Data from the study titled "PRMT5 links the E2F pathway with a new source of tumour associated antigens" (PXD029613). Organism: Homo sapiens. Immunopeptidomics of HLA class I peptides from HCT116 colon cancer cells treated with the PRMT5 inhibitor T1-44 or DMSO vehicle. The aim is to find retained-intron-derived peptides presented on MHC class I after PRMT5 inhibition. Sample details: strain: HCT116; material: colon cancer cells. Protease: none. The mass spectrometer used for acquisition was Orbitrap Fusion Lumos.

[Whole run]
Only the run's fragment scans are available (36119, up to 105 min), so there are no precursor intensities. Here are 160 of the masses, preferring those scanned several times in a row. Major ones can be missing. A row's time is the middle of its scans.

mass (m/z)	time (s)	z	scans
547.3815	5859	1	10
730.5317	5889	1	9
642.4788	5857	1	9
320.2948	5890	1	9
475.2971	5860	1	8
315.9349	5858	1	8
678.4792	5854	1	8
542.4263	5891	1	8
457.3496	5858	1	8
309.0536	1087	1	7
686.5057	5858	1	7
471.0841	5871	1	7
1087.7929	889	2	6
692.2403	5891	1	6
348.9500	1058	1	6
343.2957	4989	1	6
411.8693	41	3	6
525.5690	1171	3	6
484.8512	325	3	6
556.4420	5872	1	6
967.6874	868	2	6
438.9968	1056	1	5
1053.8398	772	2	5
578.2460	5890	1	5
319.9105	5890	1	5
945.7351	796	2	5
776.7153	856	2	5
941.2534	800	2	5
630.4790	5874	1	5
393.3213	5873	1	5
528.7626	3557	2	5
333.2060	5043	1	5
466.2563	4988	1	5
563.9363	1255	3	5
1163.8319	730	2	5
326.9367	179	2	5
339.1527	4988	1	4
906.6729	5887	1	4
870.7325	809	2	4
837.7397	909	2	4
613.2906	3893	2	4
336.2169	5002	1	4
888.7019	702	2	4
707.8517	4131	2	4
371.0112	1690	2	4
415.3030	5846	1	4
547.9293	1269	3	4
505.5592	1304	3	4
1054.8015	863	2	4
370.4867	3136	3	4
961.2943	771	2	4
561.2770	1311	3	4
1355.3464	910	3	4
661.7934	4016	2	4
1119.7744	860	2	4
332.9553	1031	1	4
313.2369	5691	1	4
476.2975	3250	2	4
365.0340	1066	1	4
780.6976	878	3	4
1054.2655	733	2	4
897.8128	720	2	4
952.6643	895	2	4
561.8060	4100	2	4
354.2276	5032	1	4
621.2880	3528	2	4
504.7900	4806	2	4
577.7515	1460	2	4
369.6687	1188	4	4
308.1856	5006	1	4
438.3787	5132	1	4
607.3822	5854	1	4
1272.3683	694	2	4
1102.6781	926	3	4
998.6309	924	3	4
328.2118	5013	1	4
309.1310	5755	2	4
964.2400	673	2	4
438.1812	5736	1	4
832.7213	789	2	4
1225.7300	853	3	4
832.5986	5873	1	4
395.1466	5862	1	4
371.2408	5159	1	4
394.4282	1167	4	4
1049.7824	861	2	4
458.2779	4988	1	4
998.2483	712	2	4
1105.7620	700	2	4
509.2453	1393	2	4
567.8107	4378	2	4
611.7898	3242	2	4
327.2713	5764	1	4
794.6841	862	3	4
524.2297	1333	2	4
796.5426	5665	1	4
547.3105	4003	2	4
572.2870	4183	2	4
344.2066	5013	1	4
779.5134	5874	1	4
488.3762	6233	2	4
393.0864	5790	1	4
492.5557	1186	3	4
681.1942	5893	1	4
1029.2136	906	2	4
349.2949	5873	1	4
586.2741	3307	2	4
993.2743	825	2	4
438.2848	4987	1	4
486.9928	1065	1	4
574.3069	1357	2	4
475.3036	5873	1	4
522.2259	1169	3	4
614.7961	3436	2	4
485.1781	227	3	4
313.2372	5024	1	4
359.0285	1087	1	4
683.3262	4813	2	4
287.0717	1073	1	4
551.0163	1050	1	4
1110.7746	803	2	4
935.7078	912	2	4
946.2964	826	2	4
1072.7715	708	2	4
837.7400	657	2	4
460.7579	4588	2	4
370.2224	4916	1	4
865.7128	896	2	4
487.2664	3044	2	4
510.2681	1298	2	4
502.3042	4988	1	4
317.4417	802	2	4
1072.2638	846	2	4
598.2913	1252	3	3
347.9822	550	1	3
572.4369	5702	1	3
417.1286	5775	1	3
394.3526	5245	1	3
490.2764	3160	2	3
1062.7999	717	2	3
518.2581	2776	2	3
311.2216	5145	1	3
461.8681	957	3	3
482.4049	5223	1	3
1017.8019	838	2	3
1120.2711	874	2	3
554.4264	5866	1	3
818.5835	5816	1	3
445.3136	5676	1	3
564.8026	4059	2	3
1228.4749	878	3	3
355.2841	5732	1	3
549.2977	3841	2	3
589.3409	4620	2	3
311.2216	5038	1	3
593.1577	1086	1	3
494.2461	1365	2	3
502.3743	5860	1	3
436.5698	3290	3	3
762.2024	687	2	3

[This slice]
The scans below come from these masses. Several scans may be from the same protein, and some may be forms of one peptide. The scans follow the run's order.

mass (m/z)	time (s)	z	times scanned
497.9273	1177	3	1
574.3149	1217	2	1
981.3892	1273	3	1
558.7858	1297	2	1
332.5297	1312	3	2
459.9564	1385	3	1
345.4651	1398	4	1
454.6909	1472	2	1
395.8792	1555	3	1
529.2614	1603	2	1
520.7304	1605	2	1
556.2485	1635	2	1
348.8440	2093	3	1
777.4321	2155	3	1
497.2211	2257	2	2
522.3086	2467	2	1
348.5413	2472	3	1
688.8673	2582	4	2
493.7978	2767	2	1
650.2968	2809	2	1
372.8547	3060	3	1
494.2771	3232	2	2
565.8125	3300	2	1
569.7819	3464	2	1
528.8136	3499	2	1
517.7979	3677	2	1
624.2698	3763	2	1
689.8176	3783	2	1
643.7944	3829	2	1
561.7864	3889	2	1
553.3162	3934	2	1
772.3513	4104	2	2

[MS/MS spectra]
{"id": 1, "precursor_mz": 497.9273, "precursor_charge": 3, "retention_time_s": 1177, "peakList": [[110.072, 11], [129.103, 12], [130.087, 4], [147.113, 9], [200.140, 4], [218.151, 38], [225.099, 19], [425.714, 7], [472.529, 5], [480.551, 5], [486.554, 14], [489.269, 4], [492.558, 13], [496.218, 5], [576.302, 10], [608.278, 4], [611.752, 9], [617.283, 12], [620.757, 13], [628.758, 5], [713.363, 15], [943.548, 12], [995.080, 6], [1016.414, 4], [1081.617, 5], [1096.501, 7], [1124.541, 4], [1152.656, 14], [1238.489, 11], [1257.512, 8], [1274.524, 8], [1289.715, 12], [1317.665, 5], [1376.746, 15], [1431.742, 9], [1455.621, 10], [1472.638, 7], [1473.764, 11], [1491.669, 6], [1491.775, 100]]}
Best match: DSHAKRHHGYKR (probable, 90%)
From: Histatin-3 (HTN3, P15516)
Interpreted peaks: 110.07 (imm H), 1081.62 (y_8), 1152.66 (y_9), 1289.72 (y_10), 1317.67 (b_11), 1376.75 (y_11), 1491.78 (parent)

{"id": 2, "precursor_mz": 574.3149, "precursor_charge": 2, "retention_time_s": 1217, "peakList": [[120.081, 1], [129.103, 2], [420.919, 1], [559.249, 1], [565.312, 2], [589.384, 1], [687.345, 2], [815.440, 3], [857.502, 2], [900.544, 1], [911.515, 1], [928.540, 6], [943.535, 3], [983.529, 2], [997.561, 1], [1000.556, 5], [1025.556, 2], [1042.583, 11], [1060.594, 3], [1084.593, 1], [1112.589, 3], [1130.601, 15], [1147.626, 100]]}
Best match: FGKKKGPNANS (confident, 99%)
From: Ubiquitin-like FUBI-ribosomal protein eS30 fusion protein (FAU, P62861)
Interpreted peaks: 120.08 (imm F), 559.25 (y_6), 565.31 (parent-18^2), 589.38 (b_5), 687.35 (y_7), 815.44 (y_8), 857.50 (b_8), 900.54 (a_9), 911.52 (b_9-17), 928.54 (b_9), 943.54 (y_9), 983.53 (y_10-17), 1000.56 (y_10), 1025.56 (b_10-17), 1042.58 (b_10), 1147.63 (parent)

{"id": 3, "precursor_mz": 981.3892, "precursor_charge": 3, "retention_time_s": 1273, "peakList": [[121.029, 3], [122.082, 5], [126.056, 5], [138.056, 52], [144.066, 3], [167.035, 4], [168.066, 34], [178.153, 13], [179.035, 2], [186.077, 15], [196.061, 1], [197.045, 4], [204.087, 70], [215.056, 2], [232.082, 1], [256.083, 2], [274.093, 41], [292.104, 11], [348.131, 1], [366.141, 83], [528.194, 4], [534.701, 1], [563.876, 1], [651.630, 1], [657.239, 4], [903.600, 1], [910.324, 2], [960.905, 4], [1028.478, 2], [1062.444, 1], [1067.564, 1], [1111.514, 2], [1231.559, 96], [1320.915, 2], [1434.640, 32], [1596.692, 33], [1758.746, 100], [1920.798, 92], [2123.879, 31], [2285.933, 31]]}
Best match: unassigned

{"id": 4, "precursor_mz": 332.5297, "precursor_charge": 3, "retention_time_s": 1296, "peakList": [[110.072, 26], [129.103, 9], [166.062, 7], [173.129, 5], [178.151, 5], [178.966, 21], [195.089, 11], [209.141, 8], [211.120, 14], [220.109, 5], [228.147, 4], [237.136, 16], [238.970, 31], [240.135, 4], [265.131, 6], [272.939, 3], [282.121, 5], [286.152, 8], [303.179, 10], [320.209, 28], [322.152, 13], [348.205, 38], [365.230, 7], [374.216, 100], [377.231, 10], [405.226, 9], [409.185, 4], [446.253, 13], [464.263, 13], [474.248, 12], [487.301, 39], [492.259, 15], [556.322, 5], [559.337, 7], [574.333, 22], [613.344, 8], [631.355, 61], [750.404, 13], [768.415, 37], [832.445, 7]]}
Best match: KVHGSLARAG (confident, 99%)
From: Ubiquitin-like FUBI-ribosomal protein eS30 fusion protein (FAU, P62861)
Interpreted peaks: 110.07 (imm H), 195.09 (HG internal), 209.14 (VH-28 internal), 228.15 (AR internal), 237.14 (VH internal), 282.12 (HGS internal), 286.15 (y_3-17), 303.18 (y_3), 348.21 (b_3-17), 365.23 (b_3), 374.22 (y_4), 405.23 (b_4-17), 487.30 (y_5), 492.26 (b_5-17), 556.32 (y_6-18), 574.33 (y_6), 613.34 (y_7-18), 631.36 (y_7), 750.40 (y_8-18), 768.42 (y_8)

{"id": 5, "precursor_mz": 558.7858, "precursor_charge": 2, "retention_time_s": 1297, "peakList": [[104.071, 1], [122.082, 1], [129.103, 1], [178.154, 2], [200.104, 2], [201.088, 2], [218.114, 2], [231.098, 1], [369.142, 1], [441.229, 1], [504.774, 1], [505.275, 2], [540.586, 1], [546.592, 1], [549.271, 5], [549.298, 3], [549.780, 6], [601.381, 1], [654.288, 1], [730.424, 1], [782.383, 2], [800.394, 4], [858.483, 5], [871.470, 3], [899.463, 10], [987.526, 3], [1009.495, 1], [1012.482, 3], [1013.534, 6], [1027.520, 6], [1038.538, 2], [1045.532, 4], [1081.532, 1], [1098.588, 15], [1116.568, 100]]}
Best match: EEQERKVQA (confident, 99%)
From: mRNA export factor GLE1 (GLE1, Q53GS7)
Interpreted peaks: 200.10 (y_2-18), 201.09 (y_2-17), 218.11 (y_2), 231.10 (a_2), 369.14 (b_3-18), 441.23 (b_7-18^2), 549.78 (parent-18^2), 601.38 (y_5), 654.29 (b_5-18), 730.42 (y_6), 782.38 (b_6-18), 800.39 (b_6), 858.48 (y_7), 871.47 (a_7), 899.46 (b_7), 987.53 (y_8), 1027.52 (b_8), 1116.57 (parent)

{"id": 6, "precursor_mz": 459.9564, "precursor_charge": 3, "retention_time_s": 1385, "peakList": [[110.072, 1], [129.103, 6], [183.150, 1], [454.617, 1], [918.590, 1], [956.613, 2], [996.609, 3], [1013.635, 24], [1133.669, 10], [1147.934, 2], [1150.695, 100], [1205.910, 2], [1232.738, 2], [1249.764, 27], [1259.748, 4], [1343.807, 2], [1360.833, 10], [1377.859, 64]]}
Against scan 4, this peptide measures about 382.28 Da heavier. Moved by the same mass: that scan's y_6 to 956.61 (y_9 here), y_7 to 1013.64 (y_10 here), y_8 to 1150.70 (y_11 here).
Best match: KVHGSLARAGKVR-[Amidated] (probable, 90%)
From: Ubiquitin-like FUBI-ribosomal protein eS30 fusion protein (FAU, P62861)
Interpreted peaks: 110.07 (imm H), 956.61 (y_9), 996.61 (y_10-17), 1013.64 (y_10), 1133.67 (y_11-17), 1150.70 (y_11), 1232.74 (y_12-17), 1249.76 (y_12), 1377.86 (parent)

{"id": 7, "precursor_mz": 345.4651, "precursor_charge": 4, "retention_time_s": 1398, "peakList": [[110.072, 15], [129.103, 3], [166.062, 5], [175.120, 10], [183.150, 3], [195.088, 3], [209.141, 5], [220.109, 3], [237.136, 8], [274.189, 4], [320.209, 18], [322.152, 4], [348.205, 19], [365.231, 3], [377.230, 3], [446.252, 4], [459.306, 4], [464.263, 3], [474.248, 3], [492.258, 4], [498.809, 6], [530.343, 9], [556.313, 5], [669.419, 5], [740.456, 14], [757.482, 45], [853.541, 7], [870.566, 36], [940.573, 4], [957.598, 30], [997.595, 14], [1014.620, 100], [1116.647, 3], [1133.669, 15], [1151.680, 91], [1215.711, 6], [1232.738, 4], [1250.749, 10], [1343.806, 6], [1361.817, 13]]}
Against scan 6, this peptide measures about 0.98 Da heavier. Moved by the same mass: that scan's y_9 to 957.60, y_10 to 1014.62, y_11 to 1151.68, y_12 to 1250.75.
Best match: KVHGSLARAGKVR (confident, 99%)
From: Ubiquitin-like FUBI-ribosomal protein eS30 fusion protein (FAU, P62861)
Interpreted peaks: 110.07 (imm H), 175.12 (y_1), 195.09 (HG internal), 209.14 (VH-28 internal), 237.14 (VH internal), 274.19 (y_2), 348.21 (b_3-17), 365.23 (b_3), 459.31 (y_4), 492.26 (b_5-17), 498.81 (y_10-18^2), 530.34 (y_5), 669.42 (y_6-17), 740.46 (y_7-17), 757.48 (y_7), 853.54 (y_8-17), 870.57 (y_8), 940.57 (y_9-17), 957.60 (y_9), 997.60 (y_10-17), 1014.62 (y_10), 1133.67 (y_11-18), 1151.68 (y_11), 1232.74 (y_12-18), 1250.75 (y_12)

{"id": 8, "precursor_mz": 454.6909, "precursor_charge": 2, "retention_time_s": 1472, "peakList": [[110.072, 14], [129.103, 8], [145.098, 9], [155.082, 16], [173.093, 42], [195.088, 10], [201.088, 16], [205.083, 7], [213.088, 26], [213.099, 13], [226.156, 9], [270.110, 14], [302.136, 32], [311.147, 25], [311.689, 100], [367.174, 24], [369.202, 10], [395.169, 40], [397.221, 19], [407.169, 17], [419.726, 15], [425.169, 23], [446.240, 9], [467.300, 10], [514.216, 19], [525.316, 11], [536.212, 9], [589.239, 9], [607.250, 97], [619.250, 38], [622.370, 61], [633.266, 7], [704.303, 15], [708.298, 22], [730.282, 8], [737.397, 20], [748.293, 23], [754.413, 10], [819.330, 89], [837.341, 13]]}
Best match: AEGHPDPDA (confident, 99%)
From: RNA-binding protein 25 (RBM25, P49756)
Interpreted peaks: 110.07 (imm H), 173.09 (a_2), 195.09 (GH internal), 201.09 (b_2), 205.08 (y_2), 213.09 (PD internal), 302.14 (y_3), 367.17 (a_4), 395.17 (b_4), 407.17 (GHPD internal), 425.17 (PDPD internal), 514.22 (y_5), 589.24 (b_6-18), 607.25 (b_6), 633.27 (y_6-18), 704.30 (b_7), 708.30 (y_7), 819.33 (b_8), 837.34 (y_8)
Likely co-fragmented peptide: ATDPKAIGH/2 at m/z 455.24, with 213.10 (y_2), 397.22 (y_4), 525.32 (y_5), 622.37 (y_6), 737.40 (y_7), 754.41 (b_8)

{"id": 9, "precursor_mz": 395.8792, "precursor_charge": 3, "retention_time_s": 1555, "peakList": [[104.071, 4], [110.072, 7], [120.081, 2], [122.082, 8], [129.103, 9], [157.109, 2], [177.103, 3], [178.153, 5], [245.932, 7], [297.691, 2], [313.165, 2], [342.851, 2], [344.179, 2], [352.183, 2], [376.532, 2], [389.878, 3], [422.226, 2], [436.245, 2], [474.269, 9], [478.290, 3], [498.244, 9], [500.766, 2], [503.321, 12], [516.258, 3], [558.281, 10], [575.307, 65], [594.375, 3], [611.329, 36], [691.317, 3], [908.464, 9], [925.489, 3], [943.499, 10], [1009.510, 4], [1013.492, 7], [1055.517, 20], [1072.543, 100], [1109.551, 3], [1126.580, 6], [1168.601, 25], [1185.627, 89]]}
Best match: RRFDHGREL (confident, 99%)
From: Flt3-interacting zinc finger protein 1 (FIZ1, Q96SL8)
Interpreted peaks: 110.07 (imm H), 120.08 (imm F), 157.11 (b_2^2), 389.88 (parent-18^3), 474.27 (y_4), 558.28 (b_4-17), 575.31 (b_4), 611.33 (y_5), 908.46 (b_7-17), 925.49 (b_7), 1185.63 (parent)

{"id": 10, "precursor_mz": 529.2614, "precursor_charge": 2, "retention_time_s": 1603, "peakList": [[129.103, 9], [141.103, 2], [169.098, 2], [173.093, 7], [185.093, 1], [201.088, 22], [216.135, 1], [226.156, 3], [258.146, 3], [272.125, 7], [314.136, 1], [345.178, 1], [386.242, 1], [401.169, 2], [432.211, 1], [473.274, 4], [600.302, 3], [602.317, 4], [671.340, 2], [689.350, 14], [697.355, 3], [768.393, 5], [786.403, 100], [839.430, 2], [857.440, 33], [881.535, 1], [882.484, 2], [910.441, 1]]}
Best match: AEAPSESKPAA (confident, 99%)
From: Phosphatidate phosphatase LPIN2 (LPIN2, Q92539)
Interpreted peaks: 141.10 (AP-28 internal), 169.10 (AP internal), 173.09 (a_2), 185.09 (PS internal), 201.09 (b_2), 216.14 (SK internal), 226.16 (KP internal), 258.15 (y_3), 272.13 (b_3), 314.14 (PSE internal), 345.18 (y_7^2), 386.24 (y_4), 401.17 (PSES internal), 432.21 (SESK internal), 473.27 (y_5), 602.32 (y_6), 671.34 (y_7-18), 689.35 (y_7), 768.39 (y_8-18), 786.40 (y_8), 839.43 (y_9-18), 857.44 (y_9)

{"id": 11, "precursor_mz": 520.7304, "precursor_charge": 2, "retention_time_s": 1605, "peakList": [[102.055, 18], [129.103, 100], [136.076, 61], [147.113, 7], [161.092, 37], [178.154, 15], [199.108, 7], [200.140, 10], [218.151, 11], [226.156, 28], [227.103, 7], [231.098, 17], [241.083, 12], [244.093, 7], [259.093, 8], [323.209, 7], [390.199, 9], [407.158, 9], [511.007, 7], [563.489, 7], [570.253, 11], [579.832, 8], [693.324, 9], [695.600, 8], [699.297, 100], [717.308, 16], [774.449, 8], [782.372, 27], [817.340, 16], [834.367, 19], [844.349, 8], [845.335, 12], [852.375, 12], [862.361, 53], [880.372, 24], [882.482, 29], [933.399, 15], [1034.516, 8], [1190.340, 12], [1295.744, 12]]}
Best match: EESKNEYAA (probable, 90%)
From: Cdc42-interacting protein 4 (TRIP10, Q15642)
Interpreted peaks: 102.06 (a_1), 136.08 (imm Y), 161.09 (y_2), 231.10 (a_2), 241.08 (b_2-18), 244.09 (NE internal), 259.09 (b_2), 407.16 (NEY internal), 570.25 (b_5-18), 699.30 (b_6-18), 717.31 (b_6), 782.37 (y_7), 852.38 (a_7), 862.36 (b_7-18), 880.37 (b_7), 933.40 (b_8-18)

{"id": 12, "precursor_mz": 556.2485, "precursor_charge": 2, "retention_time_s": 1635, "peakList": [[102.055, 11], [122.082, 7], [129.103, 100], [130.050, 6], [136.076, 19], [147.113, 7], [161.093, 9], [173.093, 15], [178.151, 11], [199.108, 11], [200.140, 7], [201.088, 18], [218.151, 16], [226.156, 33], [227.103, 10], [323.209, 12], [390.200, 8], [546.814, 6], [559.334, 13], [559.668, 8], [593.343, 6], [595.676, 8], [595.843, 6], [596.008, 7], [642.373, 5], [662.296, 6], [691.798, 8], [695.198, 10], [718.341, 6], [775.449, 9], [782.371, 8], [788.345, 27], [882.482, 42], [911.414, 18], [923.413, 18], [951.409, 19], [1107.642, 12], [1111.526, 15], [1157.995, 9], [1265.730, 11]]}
Compared with scan 11, this peptide measures about 71.04 Da heavier. Shared peaks include that scan's y_2 and y_7. Moved by the same mass: that scan's b_6 to 788.35 (b_7 here), b_7 to 951.41 (b_8 here).
Best match: AEESKNEYAA (probable, 90%)
From: Cdc42-interacting protein 4 (TRIP10, Q15642)
Interpreted peaks: 102.06 (imm E), 136.08 (imm Y), 161.09 (y_2), 173.09 (a_2), 201.09 (b_2), 782.37 (y_7), 788.35 (b_7), 911.41 (y_8), 923.41 (a_8), 951.41 (b_8)

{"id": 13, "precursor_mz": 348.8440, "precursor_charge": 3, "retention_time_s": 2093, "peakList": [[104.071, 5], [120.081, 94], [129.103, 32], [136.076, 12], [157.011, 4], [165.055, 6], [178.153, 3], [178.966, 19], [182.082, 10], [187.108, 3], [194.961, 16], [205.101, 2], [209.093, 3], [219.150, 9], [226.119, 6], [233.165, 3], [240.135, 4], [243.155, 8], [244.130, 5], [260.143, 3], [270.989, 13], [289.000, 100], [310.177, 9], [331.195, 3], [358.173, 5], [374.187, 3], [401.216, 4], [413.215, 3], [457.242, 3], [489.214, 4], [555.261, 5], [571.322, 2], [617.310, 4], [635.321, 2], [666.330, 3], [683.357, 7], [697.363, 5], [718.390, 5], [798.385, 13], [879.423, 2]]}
Best match: FVDKNMKY (confident, 99%)
From: Baculoviral IAP repeat-containing protein 2 (BIRC2, Q13490)
Interpreted peaks: 120.08 (imm F), 136.08 (imm Y), 182.08 (y_1), 219.15 (a_2), 310.18 (y_2), 358.17 (DKN internal), 374.19 (KNM internal), 457.24 (VDKN internal), 489.21 (DKNM internal), 555.26 (y_4), 666.33 (y_5-17), 683.36 (y_5), 798.39 (y_6)

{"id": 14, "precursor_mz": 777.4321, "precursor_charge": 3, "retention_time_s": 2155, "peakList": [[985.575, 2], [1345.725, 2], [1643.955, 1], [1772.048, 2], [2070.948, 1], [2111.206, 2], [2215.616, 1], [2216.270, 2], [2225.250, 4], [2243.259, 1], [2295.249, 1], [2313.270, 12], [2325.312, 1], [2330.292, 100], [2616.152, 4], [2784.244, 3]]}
Compared with scan 2, this peptide measures about 1182.66 Da heavier. Moved by the same mass: scan 2's b_5 to 1772.05 (b_15 here), b_9 to 2111.21 (b_19 here), b_10 to 2225.25 (b_20 here).
Best match: NRRFVNVVPTFGKKKGPNANS (probable, 90%)
From: Ubiquitin-like FUBI-ribosomal protein eS30 fusion protein (FAU, P62861)
Interpreted peaks: 985.58 (b_8), 1345.73 (y_13), 1643.96 (b_14), 1772.05 (b_15), 2111.21 (b_19), 2225.25 (b_20), 2330.29 (parent)

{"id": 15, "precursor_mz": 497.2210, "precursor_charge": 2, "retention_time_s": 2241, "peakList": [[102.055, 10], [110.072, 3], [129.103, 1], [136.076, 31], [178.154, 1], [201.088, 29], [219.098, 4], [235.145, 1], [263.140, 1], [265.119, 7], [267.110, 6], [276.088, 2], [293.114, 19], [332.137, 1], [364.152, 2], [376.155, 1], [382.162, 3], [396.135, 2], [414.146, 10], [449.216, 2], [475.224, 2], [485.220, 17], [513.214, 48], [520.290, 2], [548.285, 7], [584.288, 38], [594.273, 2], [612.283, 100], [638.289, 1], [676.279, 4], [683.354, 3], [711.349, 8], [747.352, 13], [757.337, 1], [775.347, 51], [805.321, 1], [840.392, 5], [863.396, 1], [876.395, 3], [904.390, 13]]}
Best match: HEM[Oxidation]VVYEA (confident, 99%)
From: Coatomer subunit gamma-1 (COPG1, Q9Y678)
Interpreted peaks: 102.06 (imm E), 110.07 (imm H), 136.08 (imm Y), 201.09 (y_2-18), 219.10 (y_2), 235.15 (VY-28 internal), 263.14 (VY internal), 265.12 (YE-28 internal), 267.11 (b_2), 293.11 (YE internal), 364.15 (y_3-18), 376.16 (EM[Oxidation]V internal), 382.16 (y_3), 396.14 (b_3-18), 414.15 (b_3), 449.22 (b_4-64), 475.22 (EM[Oxidation]VV internal), 485.22 (a_4), 513.21 (b_4), 548.29 (b_5-64), 584.29 (a_5), 594.27 (b_5-18), 612.28 (b_5), 711.35 (b_6-64), 747.35 (a_6), 757.34 (b_6-18), 775.35 (b_6), 840.39 (b_7-64), 876.40 (a_7), 904.39 (b_7)

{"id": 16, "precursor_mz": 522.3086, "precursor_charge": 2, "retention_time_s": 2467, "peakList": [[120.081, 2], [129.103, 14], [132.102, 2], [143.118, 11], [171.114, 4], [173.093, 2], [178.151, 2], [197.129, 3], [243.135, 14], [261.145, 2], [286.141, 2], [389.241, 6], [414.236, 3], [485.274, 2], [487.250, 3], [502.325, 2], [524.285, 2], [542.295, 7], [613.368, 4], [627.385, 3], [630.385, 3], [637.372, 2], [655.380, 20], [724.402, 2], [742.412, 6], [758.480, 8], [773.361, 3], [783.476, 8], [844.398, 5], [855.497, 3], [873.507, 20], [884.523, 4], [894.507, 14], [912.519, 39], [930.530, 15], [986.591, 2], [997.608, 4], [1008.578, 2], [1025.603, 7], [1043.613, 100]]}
Best match: GLDKQIKEI (confident, 99%)
From: 26S proteasome regulatory subunit 8 (PSMC5, P62195)
Interpreted peaks: 132.10 (y_1), 143.12 (a_2), 171.11 (b_2), 243.14 (y_2-18), 261.15 (y_2), 286.14 (b_3), 389.24 (y_3), 414.24 (b_4), 485.27 (LDKQ internal), 502.33 (y_4), 524.29 (b_5-18), 542.30 (b_5), 627.39 (a_6), 630.39 (y_5), 637.37 (b_6-18), 655.38 (b_6), 758.48 (y_6), 783.48 (b_7), 855.50 (y_7-18), 873.51 (y_7), 884.52 (a_8), 894.51 (b_8-18), 912.52 (b_8), 986.59 (y_8), 1043.61 (parent)

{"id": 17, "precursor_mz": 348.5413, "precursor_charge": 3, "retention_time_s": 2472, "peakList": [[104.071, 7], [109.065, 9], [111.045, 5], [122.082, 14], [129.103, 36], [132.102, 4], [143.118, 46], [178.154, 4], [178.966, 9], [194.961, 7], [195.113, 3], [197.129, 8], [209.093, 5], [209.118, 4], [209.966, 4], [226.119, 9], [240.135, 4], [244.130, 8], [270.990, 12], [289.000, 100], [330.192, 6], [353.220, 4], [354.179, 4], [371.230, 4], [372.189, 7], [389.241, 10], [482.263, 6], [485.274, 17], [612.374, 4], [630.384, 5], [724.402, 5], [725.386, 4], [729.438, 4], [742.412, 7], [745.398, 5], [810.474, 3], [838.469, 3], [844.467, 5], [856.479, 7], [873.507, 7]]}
Same neutral mass as scan 16, in a different charge state and at about the same time. Shared peaks include that scan's y_1, y_3, y_5 and y_7.
Best match: GLDKQIKEI (confident, 98%)
From: 26S proteasome regulatory subunit 8 (PSMC5, P62195)
Interpreted peaks: 132.10 (y_1), 143.12 (a_2), 371.23 (y_3-18), 372.19 (DKQ internal), 389.24 (y_3), 485.27 (LDKQ internal), 612.37 (y_5-18), 630.38 (y_5), 856.48 (y_7-17), 873.51 (y_7)

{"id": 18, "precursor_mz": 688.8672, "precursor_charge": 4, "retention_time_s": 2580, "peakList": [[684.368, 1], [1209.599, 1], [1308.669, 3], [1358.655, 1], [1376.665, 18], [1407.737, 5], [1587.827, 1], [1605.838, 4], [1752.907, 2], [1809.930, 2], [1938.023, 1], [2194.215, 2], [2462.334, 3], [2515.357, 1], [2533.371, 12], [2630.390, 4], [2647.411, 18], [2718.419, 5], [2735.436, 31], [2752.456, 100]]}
Compared with scan 14, this peptide measures about 422.17 Da heavier. Moved by the same mass: scan 14's b_8 to 1407.74 (b_11 here), b_15 to 2194.22 (b_18 here), b_19 to 2533.37 (b_22 here), b_20 to 2647.41 (b_23 here).
Best match: MQYNRRFVNVVPTFGKKKGPNANS (probable, 90%)
From: Ubiquitin-like FUBI-ribosomal protein eS30 fusion protein (FAU, P62861)
Interpreted peaks: 684.37 (parent-18^4), 1209.60 (b_9), 1308.67 (b_10), 1407.74 (b_11), 1587.83 (b_13-18), 1605.84 (b_13), 1752.91 (b_14), 1809.93 (b_15), 1938.02 (b_16), 2194.22 (b_18), 2462.33 (b_21), 2515.36 (b_22-18), 2533.37 (b_22), 2630.39 (b_23-17), 2647.41 (b_23), 2752.46 (parent)

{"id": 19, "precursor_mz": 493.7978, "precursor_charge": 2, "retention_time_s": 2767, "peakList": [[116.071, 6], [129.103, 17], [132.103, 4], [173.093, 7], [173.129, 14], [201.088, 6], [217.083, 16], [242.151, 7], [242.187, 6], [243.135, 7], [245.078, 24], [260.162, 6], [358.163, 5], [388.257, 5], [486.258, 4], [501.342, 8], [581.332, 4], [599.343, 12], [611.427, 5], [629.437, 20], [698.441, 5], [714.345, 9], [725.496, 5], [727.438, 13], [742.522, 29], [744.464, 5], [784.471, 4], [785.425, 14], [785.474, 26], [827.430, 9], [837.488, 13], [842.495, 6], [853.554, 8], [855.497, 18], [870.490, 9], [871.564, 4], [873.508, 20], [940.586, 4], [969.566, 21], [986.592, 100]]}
Best match: DELKLKQL (confident, 99%)
From: Tyrosine-protein kinase Fer (FER, P16591)
Interpreted peaks: 132.10 (y_1), 217.08 (a_2), 242.15 (y_2-18), 242.19 (LK internal), 243.14 (y_2-17), 245.08 (b_2), 260.16 (y_2), 358.16 (b_3), 388.26 (y_3), 486.26 (b_4), 501.34 (y_4), 581.33 (b_5-18), 599.34 (b_5), 629.44 (y_5), 725.50 (y_6-17), 727.44 (b_6), 742.52 (y_6), 837.49 (b_7-18), 853.55 (y_7-18), 855.50 (b_7), 871.56 (y_7), 986.59 (parent)

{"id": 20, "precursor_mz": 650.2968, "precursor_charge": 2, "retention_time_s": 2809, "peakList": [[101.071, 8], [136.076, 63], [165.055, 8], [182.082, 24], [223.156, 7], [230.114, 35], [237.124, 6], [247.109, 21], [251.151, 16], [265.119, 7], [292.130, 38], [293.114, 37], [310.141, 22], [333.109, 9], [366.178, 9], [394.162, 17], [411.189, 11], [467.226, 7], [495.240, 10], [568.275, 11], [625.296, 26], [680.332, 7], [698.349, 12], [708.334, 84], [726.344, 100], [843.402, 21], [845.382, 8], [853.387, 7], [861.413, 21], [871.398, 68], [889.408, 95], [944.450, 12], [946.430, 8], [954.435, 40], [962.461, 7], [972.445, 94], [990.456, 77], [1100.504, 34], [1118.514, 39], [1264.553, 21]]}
Best match: HLDTTGTYTQY (confident, 99%)
From: Integrin beta-4 (ITGB4, P16144)
Interpreted peaks: 101.07 (imm Q), 136.08 (imm Y), 182.08 (y_1), 223.16 (a_2), 230.11 (TQ internal), 237.12 (TY-28 internal), 247.11 (TY-18 internal), 251.15 (b_2), 265.12 (TY internal), 292.13 (y_2-18), 293.11 (y_2-17), 310.14 (y_2), 366.18 (b_3), 394.16 (y_3-17), 411.19 (y_3), 467.23 (b_4), 568.28 (b_5), 625.30 (b_6), 698.35 (a_7), 708.33 (b_7-18), 726.34 (b_7), 861.41 (a_8), 871.40 (b_8-18), 889.41 (b_8), 962.46 (a_9), 972.45 (b_9-18), 990.46 (b_9), 1100.50 (b_10-18), 1118.51 (b_10)

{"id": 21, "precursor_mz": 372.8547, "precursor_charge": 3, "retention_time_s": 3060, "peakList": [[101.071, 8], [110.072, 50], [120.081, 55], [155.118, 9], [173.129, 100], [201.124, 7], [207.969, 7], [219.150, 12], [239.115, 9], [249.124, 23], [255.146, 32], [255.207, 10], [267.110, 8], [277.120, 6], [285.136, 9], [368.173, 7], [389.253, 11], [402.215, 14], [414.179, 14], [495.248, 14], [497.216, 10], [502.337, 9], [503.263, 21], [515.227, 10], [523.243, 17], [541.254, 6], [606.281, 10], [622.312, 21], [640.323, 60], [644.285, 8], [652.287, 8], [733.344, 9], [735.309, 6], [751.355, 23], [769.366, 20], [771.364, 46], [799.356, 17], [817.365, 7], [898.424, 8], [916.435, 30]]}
Best match: TVFEHTFHV (confident, 99%)
From: Glycine--tRNA ligase (GARS1, P41250)
Interpreted peaks: 110.07 (imm H), 120.08 (imm F), 173.13 (a_2), 201.12 (b_2), 239.12 (HT internal), 249.12 (TF internal), 255.15 (y_2), 267.11 (EH internal), 277.12 (FE internal), 285.14 (FH internal), 402.22 (y_3), 414.18 (FEH internal), 503.26 (y_4), 515.23 (FEHT internal), 523.24 (HTFH internal), 622.31 (y_5-18), 640.32 (y_5), 751.36 (y_6-18), 769.37 (y_6), 898.42 (y_7-18), 916.44 (y_7)

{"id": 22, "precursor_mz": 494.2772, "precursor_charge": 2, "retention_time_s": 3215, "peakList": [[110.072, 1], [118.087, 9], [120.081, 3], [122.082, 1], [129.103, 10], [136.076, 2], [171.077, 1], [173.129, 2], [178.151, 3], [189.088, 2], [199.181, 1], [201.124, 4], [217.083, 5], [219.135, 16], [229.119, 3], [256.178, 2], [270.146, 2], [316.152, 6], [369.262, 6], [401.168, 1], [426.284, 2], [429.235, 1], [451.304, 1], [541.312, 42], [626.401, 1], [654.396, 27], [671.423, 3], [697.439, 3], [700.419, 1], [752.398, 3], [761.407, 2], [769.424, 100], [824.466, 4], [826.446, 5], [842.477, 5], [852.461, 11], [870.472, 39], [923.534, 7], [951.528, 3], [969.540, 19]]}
Best match: RVIGDLDTV (confident, 99%)
From: E3 ubiquitin-protein ligase MIB2 (MIB2, Q96AX9)
Interpreted peaks: 118.09 (y_1), 189.09 (DT-28 internal), 201.12 (y_2-18), 217.08 (DT internal), 219.14 (y_2), 229.12 (DL internal), 256.18 (b_2), 316.15 (y_3-18), 369.26 (b_3), 401.17 (GDLD internal), 426.28 (b_4), 429.24 (y_4-18), 541.31 (b_5), 626.40 (a_6), 654.40 (b_6), 752.40 (b_7-17), 769.42 (b_7), 842.48 (a_8), 852.46 (b_8-18), 870.47 (b_8)

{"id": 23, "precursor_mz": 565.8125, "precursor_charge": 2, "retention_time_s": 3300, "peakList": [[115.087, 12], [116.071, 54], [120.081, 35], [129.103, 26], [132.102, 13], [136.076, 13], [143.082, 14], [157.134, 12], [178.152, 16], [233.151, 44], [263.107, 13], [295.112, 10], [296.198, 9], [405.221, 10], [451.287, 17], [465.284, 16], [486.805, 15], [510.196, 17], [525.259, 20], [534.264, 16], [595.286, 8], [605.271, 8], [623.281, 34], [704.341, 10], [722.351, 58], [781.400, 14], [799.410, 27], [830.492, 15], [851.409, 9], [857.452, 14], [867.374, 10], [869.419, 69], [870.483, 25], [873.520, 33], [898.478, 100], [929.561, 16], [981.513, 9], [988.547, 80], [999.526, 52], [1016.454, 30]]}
Best match: AADGGLRASVTL (probable, 90%)
From: Lymphocyte antigen 6E (LY6E, Q16553)
Interpreted peaks: 115.09 (a_2), 132.10 (y_1), 143.08 (b_2), 233.15 (y_2), 781.40 (b_9-18), 799.41 (b_9), 870.48 (a_10), 873.52 (y_9), 898.48 (b_10), 981.51 (b_11-18), 988.55 (y_10), 999.53 (b_11)
Likely co-fragmented peptide: EEHNIVFM[Oxidation]P/2 at m/z 566.26, with 116.07 (y_1), 263.11 (y_2), 510.20 (b_4), 623.28 (b_5), 722.35 (b_6), 869.42 (b_7), 1016.45 (b_8)

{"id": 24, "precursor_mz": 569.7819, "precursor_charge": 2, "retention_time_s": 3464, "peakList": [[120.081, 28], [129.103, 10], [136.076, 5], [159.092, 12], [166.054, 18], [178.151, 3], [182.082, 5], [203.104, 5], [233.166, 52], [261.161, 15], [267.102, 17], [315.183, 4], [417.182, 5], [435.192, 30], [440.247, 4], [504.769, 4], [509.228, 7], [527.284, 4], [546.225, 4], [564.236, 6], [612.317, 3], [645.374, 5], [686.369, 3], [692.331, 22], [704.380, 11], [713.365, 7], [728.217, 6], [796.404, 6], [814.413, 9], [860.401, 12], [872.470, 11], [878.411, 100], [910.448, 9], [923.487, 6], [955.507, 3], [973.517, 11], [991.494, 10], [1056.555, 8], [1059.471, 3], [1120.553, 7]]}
Best match: FLWKEPATM[Oxidation] (confident, 99%)
From: Ribosome quality control complex subunit TCF25 (TCF25, Q9BQ70)
Interpreted peaks: 120.08 (imm F), 159.09 (imm W), 166.05 (y_1), 203.10 (y_2-64), 233.17 (a_2), 261.16 (b_2), 267.10 (y_2), 315.18 (WK internal), 417.18 (y_4-18), 435.19 (y_4), 546.23 (y_5-18), 564.24 (y_5), 686.37 (b_5-18), 692.33 (y_6), 704.38 (b_5), 814.41 (y_7-64), 860.40 (y_7-18), 872.47 (b_7), 878.41 (y_7), 955.51 (b_8-18), 973.52 (b_8), 991.49 (y_8)

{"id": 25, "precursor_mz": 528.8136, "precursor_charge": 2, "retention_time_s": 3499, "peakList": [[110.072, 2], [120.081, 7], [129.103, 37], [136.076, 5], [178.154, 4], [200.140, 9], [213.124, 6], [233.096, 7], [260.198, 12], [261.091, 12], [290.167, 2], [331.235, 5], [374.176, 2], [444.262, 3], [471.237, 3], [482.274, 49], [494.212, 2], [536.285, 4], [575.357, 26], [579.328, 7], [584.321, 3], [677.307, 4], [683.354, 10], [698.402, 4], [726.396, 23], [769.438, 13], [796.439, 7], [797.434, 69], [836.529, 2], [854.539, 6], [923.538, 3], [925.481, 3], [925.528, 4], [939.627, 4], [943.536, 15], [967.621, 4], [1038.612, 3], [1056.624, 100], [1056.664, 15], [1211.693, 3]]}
Best match: RLPDPFAKI (confident, 99%)
From: E3 ubiquitin-protein ligase SMURF1 (SMURF1, Q9HCE7)
Interpreted peaks: 120.08 (imm F), 200.14 (AK internal), 260.20 (y_2), 290.17 (b_5^2), 331.24 (y_3), 444.26 (PFAK internal), 482.27 (b_4), 575.36 (y_5), 579.33 (b_5), 698.40 (a_6), 726.40 (b_6), 769.44 (a_7), 797.43 (b_7), 925.53 (b_8), 1056.62 (parent)

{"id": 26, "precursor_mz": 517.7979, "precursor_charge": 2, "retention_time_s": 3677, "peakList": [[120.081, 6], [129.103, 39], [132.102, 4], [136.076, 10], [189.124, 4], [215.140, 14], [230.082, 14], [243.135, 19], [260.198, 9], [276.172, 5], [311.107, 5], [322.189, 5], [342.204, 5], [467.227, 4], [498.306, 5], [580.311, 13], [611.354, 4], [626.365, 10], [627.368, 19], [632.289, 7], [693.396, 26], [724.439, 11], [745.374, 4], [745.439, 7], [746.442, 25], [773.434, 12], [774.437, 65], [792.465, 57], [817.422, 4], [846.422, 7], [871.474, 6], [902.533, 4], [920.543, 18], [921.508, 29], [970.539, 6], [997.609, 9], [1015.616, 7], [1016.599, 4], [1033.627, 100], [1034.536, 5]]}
Best match: IEVLIREY (confident, 99%)
From: RNA-binding protein 25 (RBM25, P49756)
Interpreted peaks: 136.08 (imm Y), 215.14 (a_2), 243.14 (b_2), 342.20 (b_3), 467.23 (y_3), 580.31 (y_4), 693.40 (y_5), 792.47 (y_6), 921.51 (y_7)
Likely co-fragmented peptide: YM[Oxidation]IAHITGL/2 at m/z 517.77, with 132.10 (y_1), 189.12 (y_2), 311.11 (b_2), 611.35 (y_6), 632.29 (b_5), 724.44 (y_7), 745.37 (b_6), 846.42 (b_7), 871.47 (y_8)

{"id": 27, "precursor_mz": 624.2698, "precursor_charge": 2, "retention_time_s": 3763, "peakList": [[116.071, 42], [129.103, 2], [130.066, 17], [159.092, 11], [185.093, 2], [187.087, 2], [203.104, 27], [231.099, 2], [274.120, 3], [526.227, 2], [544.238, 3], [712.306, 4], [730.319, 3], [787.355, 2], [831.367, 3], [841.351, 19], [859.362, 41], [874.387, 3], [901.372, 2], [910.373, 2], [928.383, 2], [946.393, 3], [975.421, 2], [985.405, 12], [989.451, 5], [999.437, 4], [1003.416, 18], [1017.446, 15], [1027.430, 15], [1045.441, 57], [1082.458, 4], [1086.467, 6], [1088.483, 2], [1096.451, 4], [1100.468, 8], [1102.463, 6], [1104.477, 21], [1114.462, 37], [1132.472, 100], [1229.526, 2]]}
Best match: EEERWEWSP (confident, 99%)
From: SERTA domain-containing protein 3 (SERTAD3, Q9UJW9)
Interpreted peaks: 116.07 (y_1), 159.09 (imm W), 185.09 (y_2-18), 203.10 (y_2), 231.10 (a_2), 274.12 (WS internal), 526.23 (b_4-18), 544.24 (b_4), 712.31 (b_5-18), 730.32 (b_5), 831.37 (a_6), 841.35 (b_6-18), 859.36 (b_6), 989.45 (y_7), 1017.45 (a_7), 1027.43 (b_7-18), 1045.44 (b_7), 1104.48 (a_8), 1114.46 (b_8-18), 1132.47 (b_8)

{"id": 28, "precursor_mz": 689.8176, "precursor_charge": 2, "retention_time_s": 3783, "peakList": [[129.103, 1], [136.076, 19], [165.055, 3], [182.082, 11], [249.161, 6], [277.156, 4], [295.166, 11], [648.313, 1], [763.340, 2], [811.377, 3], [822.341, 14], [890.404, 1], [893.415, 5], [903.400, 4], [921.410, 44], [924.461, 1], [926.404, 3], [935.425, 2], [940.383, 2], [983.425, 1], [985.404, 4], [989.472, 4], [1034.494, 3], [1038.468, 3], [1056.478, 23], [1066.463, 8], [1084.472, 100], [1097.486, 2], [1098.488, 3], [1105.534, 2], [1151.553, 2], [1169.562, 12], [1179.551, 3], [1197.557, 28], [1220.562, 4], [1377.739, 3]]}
Best match: GTDGGRYDVYLY (confident, 99%)
From: SEC23-interacting protein (SEC23IP, Q9Y6Y8)
Interpreted peaks: 136.08 (imm Y), 182.08 (y_1), 277.16 (y_2-18), 295.17 (y_2), 822.34 (b_8), 893.42 (a_9), 903.40 (b_9-18), 921.41 (b_9), 1056.48 (a_10), 1066.46 (b_10-18), 1084.47 (b_10), 1105.53 (y_9), 1169.56 (a_11), 1179.55 (b_11-18), 1197.56 (b_11), 1220.56 (y_10)

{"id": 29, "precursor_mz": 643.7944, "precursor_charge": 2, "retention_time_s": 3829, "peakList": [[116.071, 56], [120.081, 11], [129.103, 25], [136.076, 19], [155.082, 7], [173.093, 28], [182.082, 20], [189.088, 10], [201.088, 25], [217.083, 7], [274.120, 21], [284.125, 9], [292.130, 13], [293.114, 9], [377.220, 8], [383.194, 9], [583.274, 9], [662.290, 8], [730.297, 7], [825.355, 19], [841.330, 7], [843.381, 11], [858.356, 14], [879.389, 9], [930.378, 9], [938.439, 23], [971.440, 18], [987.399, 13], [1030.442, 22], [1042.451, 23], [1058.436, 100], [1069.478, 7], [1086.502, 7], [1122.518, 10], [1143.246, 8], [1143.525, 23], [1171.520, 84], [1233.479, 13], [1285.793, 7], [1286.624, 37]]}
Best match: AEQDWYHGAIP (confident, 99%)
From: Tyrosine-protein kinase Fer (FER, P16591)
Interpreted peaks: 116.07 (y_1), 136.08 (imm Y), 173.09 (a_2), 201.09 (b_2), 930.38 (b_7), 987.40 (b_8), 1030.44 (a_9), 1058.44 (b_9), 1069.48 (y_9-17), 1086.50 (y_9), 1143.53 (a_10), 1171.52 (b_10)

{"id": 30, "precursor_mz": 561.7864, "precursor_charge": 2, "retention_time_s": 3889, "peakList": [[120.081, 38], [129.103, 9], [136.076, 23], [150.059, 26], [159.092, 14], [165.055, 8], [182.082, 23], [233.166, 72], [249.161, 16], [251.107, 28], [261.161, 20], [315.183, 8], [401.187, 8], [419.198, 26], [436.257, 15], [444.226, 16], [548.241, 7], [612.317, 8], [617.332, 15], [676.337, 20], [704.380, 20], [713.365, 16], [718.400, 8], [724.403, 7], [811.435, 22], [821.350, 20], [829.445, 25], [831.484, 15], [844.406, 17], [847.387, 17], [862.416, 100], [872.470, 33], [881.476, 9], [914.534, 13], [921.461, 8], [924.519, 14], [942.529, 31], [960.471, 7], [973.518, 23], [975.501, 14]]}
Relative to scan 24, the neutral mass is about 15.99 Da lighter. Shared peaks include that scan's b_2, b_5, b_7 and b_8. Shifted by that mass: scan 24's y_1 to 150.06, y_2 to 251.11, y_4 to 419.20, y_5 to 548.24, y_6 to 676.34.
Best match: FLWKEPATM (confident, 99%)
From: Ribosome quality control complex subunit TCF25 (TCF25, Q9BQ70)
Interpreted peaks: 120.08 (imm F), 150.06 (y_1), 159.09 (imm W), 233.17 (a_2), 251.11 (y_2), 261.16 (b_2), 315.18 (WK internal), 401.19 (y_4-18), 419.20 (y_4), 444.23 (WKE internal), 548.24 (y_5), 676.34 (y_6), 704.38 (b_5), 844.41 (y_7-18), 862.42 (y_7), 872.47 (b_7), 973.52 (b_8), 975.50 (y_8)

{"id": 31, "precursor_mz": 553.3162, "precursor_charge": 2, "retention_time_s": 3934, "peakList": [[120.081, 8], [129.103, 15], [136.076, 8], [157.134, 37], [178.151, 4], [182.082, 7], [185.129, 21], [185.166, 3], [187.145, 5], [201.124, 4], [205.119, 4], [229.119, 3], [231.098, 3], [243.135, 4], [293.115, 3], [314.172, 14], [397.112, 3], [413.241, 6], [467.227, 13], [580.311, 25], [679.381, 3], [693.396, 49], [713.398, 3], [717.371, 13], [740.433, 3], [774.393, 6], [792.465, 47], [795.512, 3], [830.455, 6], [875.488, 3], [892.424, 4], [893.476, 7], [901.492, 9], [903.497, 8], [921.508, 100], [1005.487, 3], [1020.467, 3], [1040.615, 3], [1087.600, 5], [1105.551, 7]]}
Relative to scan 26, the neutral mass is about 71.04 Da heavier. Recurring here: that scan's y_3, y_4, y_5, y_6 and y_7. Shifted by that mass: scan 26's b_2 to 314.17 (b_3 here), b_3 to 413.24 (b_4 here).
Best match: AIEVLIREY (confident, 99%)
From: RNA-binding protein 25 (RBM25, P49756)
Interpreted peaks: 136.08 (imm Y), 157.13 (a_2), 182.08 (y_1), 185.13 (b_2), 201.12 (EV-28 internal), 229.12 (EV internal), 243.14 (IE internal), 293.12 (y_2-18), 314.17 (b_3), 413.24 (b_4), 467.23 (y_3), 580.31 (y_4), 693.40 (y_5), 792.47 (y_6), 795.51 (b_7), 903.50 (y_7-18), 921.51 (y_7)

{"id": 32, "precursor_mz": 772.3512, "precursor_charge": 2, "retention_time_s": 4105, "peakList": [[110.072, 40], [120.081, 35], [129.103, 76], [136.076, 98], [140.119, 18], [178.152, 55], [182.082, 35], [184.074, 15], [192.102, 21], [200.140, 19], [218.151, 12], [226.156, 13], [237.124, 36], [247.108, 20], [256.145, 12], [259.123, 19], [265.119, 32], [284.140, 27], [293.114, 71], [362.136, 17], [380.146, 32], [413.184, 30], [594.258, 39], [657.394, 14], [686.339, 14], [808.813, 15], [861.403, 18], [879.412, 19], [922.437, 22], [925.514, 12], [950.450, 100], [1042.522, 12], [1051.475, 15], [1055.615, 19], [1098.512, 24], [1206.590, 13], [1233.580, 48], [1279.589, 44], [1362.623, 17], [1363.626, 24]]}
Best match: YTDLEKEAPWEY (confident, 99%)
From: ATP-binding cassette sub-family C member 4 (ABCC4, O15439)
Interpreted peaks: 136.08 (imm Y), 182.08 (y_1), 237.12 (a_2), 247.11 (b_2-18), 256.15 (PW-28 internal), 265.12 (b_2), 284.14 (PW internal), 293.11 (y_2-18), 362.14 (b_3-18), 380.15 (b_3), 413.18 (PWE internal), 594.26 (y_4), 861.40 (b_7-18), 879.41 (b_7), 922.44 (y_7), 950.45 (b_8), 1051.48 (y_8), 1233.58 (b_10), 1279.59 (y_10), 1362.62 (b_11), 1363.63 (b_11 isotope)

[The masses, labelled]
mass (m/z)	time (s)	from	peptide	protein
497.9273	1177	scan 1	DSHAKRHHGYKR	HTN3
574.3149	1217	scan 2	FGKKKGPNANS	FAU
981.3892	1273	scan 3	unknown	-
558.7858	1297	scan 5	EEQERKVQA	GLE1
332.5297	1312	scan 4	KVHGSLARAG	FAU
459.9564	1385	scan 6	KVHGSLARAGKVR-[Amidated]	FAU
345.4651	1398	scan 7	KVHGSLARAGKVR	FAU
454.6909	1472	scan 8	AEGHPDPDA	RBM25
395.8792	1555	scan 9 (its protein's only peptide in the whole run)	RRFDHGREL	FIZ1 (rests on one peptide)
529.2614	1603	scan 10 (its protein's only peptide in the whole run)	AEAPSESKPAA	LPIN2 (rests on one peptide)
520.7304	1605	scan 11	EESKNEYAA	TRIP10
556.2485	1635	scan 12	AEESKNEYAA	TRIP10
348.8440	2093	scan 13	FVDKNMKY	BIRC2
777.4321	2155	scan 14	NRRFVNVVPTFGKKKGPNANS	FAU
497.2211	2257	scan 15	HEM[Oxidation]VVYEA	COPG1
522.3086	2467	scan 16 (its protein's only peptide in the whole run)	GLDKQIKEI	PSMC5 (rests on one peptide)
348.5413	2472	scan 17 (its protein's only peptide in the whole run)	GLDKQIKEI	PSMC5 (rests on one peptide)
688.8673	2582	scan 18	MQYNRRFVNVVPTFGKKKGPNANS	FAU
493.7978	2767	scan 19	DELKLKQL	FER
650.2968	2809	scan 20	HLDTTGTYTQY	ITGB4
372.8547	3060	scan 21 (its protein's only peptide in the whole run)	TVFEHTFHV	GARS1 (rests on one peptide)
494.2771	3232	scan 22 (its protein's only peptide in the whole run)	RVIGDLDTV	MIB2 (rests on one peptide)
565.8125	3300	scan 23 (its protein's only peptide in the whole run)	AADGGLRASVTL	LY6E (rests on one peptide)
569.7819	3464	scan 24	FLWKEPATM[Oxidation]	TCF25
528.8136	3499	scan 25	RLPDPFAKI	SMURF1
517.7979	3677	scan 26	IEVLIREY	RBM25
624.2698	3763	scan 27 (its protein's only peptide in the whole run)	EEERWEWSP	SERTAD3 (rests on one peptide)
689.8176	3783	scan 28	GTDGGRYDVYLY	SEC23IP
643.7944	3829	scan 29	AEQDWYHGAIP	FER
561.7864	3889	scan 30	FLWKEPATM	TCF25
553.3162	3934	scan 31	AIEVLIREY	RBM25
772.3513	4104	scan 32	YTDLEKEAPWEY	ABCC4

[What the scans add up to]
- Scans 2, 4, 6, 7, 14 and 18: 5 peptides of Ubiquitin-like FUBI-ribosomal protein eS30 fusion protein (FAU, P62861). These scans cover residues 75-87 and 110-133 of its 133 residues.
- Scans 8, 26 and 31: 3 peptides of RNA-binding protein 25 (RBM25, P49756). These scans cover residues 210-218 and 552-560 of its 843 residues.
- Scans 11 and 12: 2 peptides of Cdc42-interacting protein 4 (TRIP10, Q15642). These scans cover residues 183-192 of its 601 residues.
- Scans 19 and 29: 2 peptides of Tyrosine-protein kinase Fer (FER, P16591). These scans cover residues 456-466 and 654-661 of its 822 residues.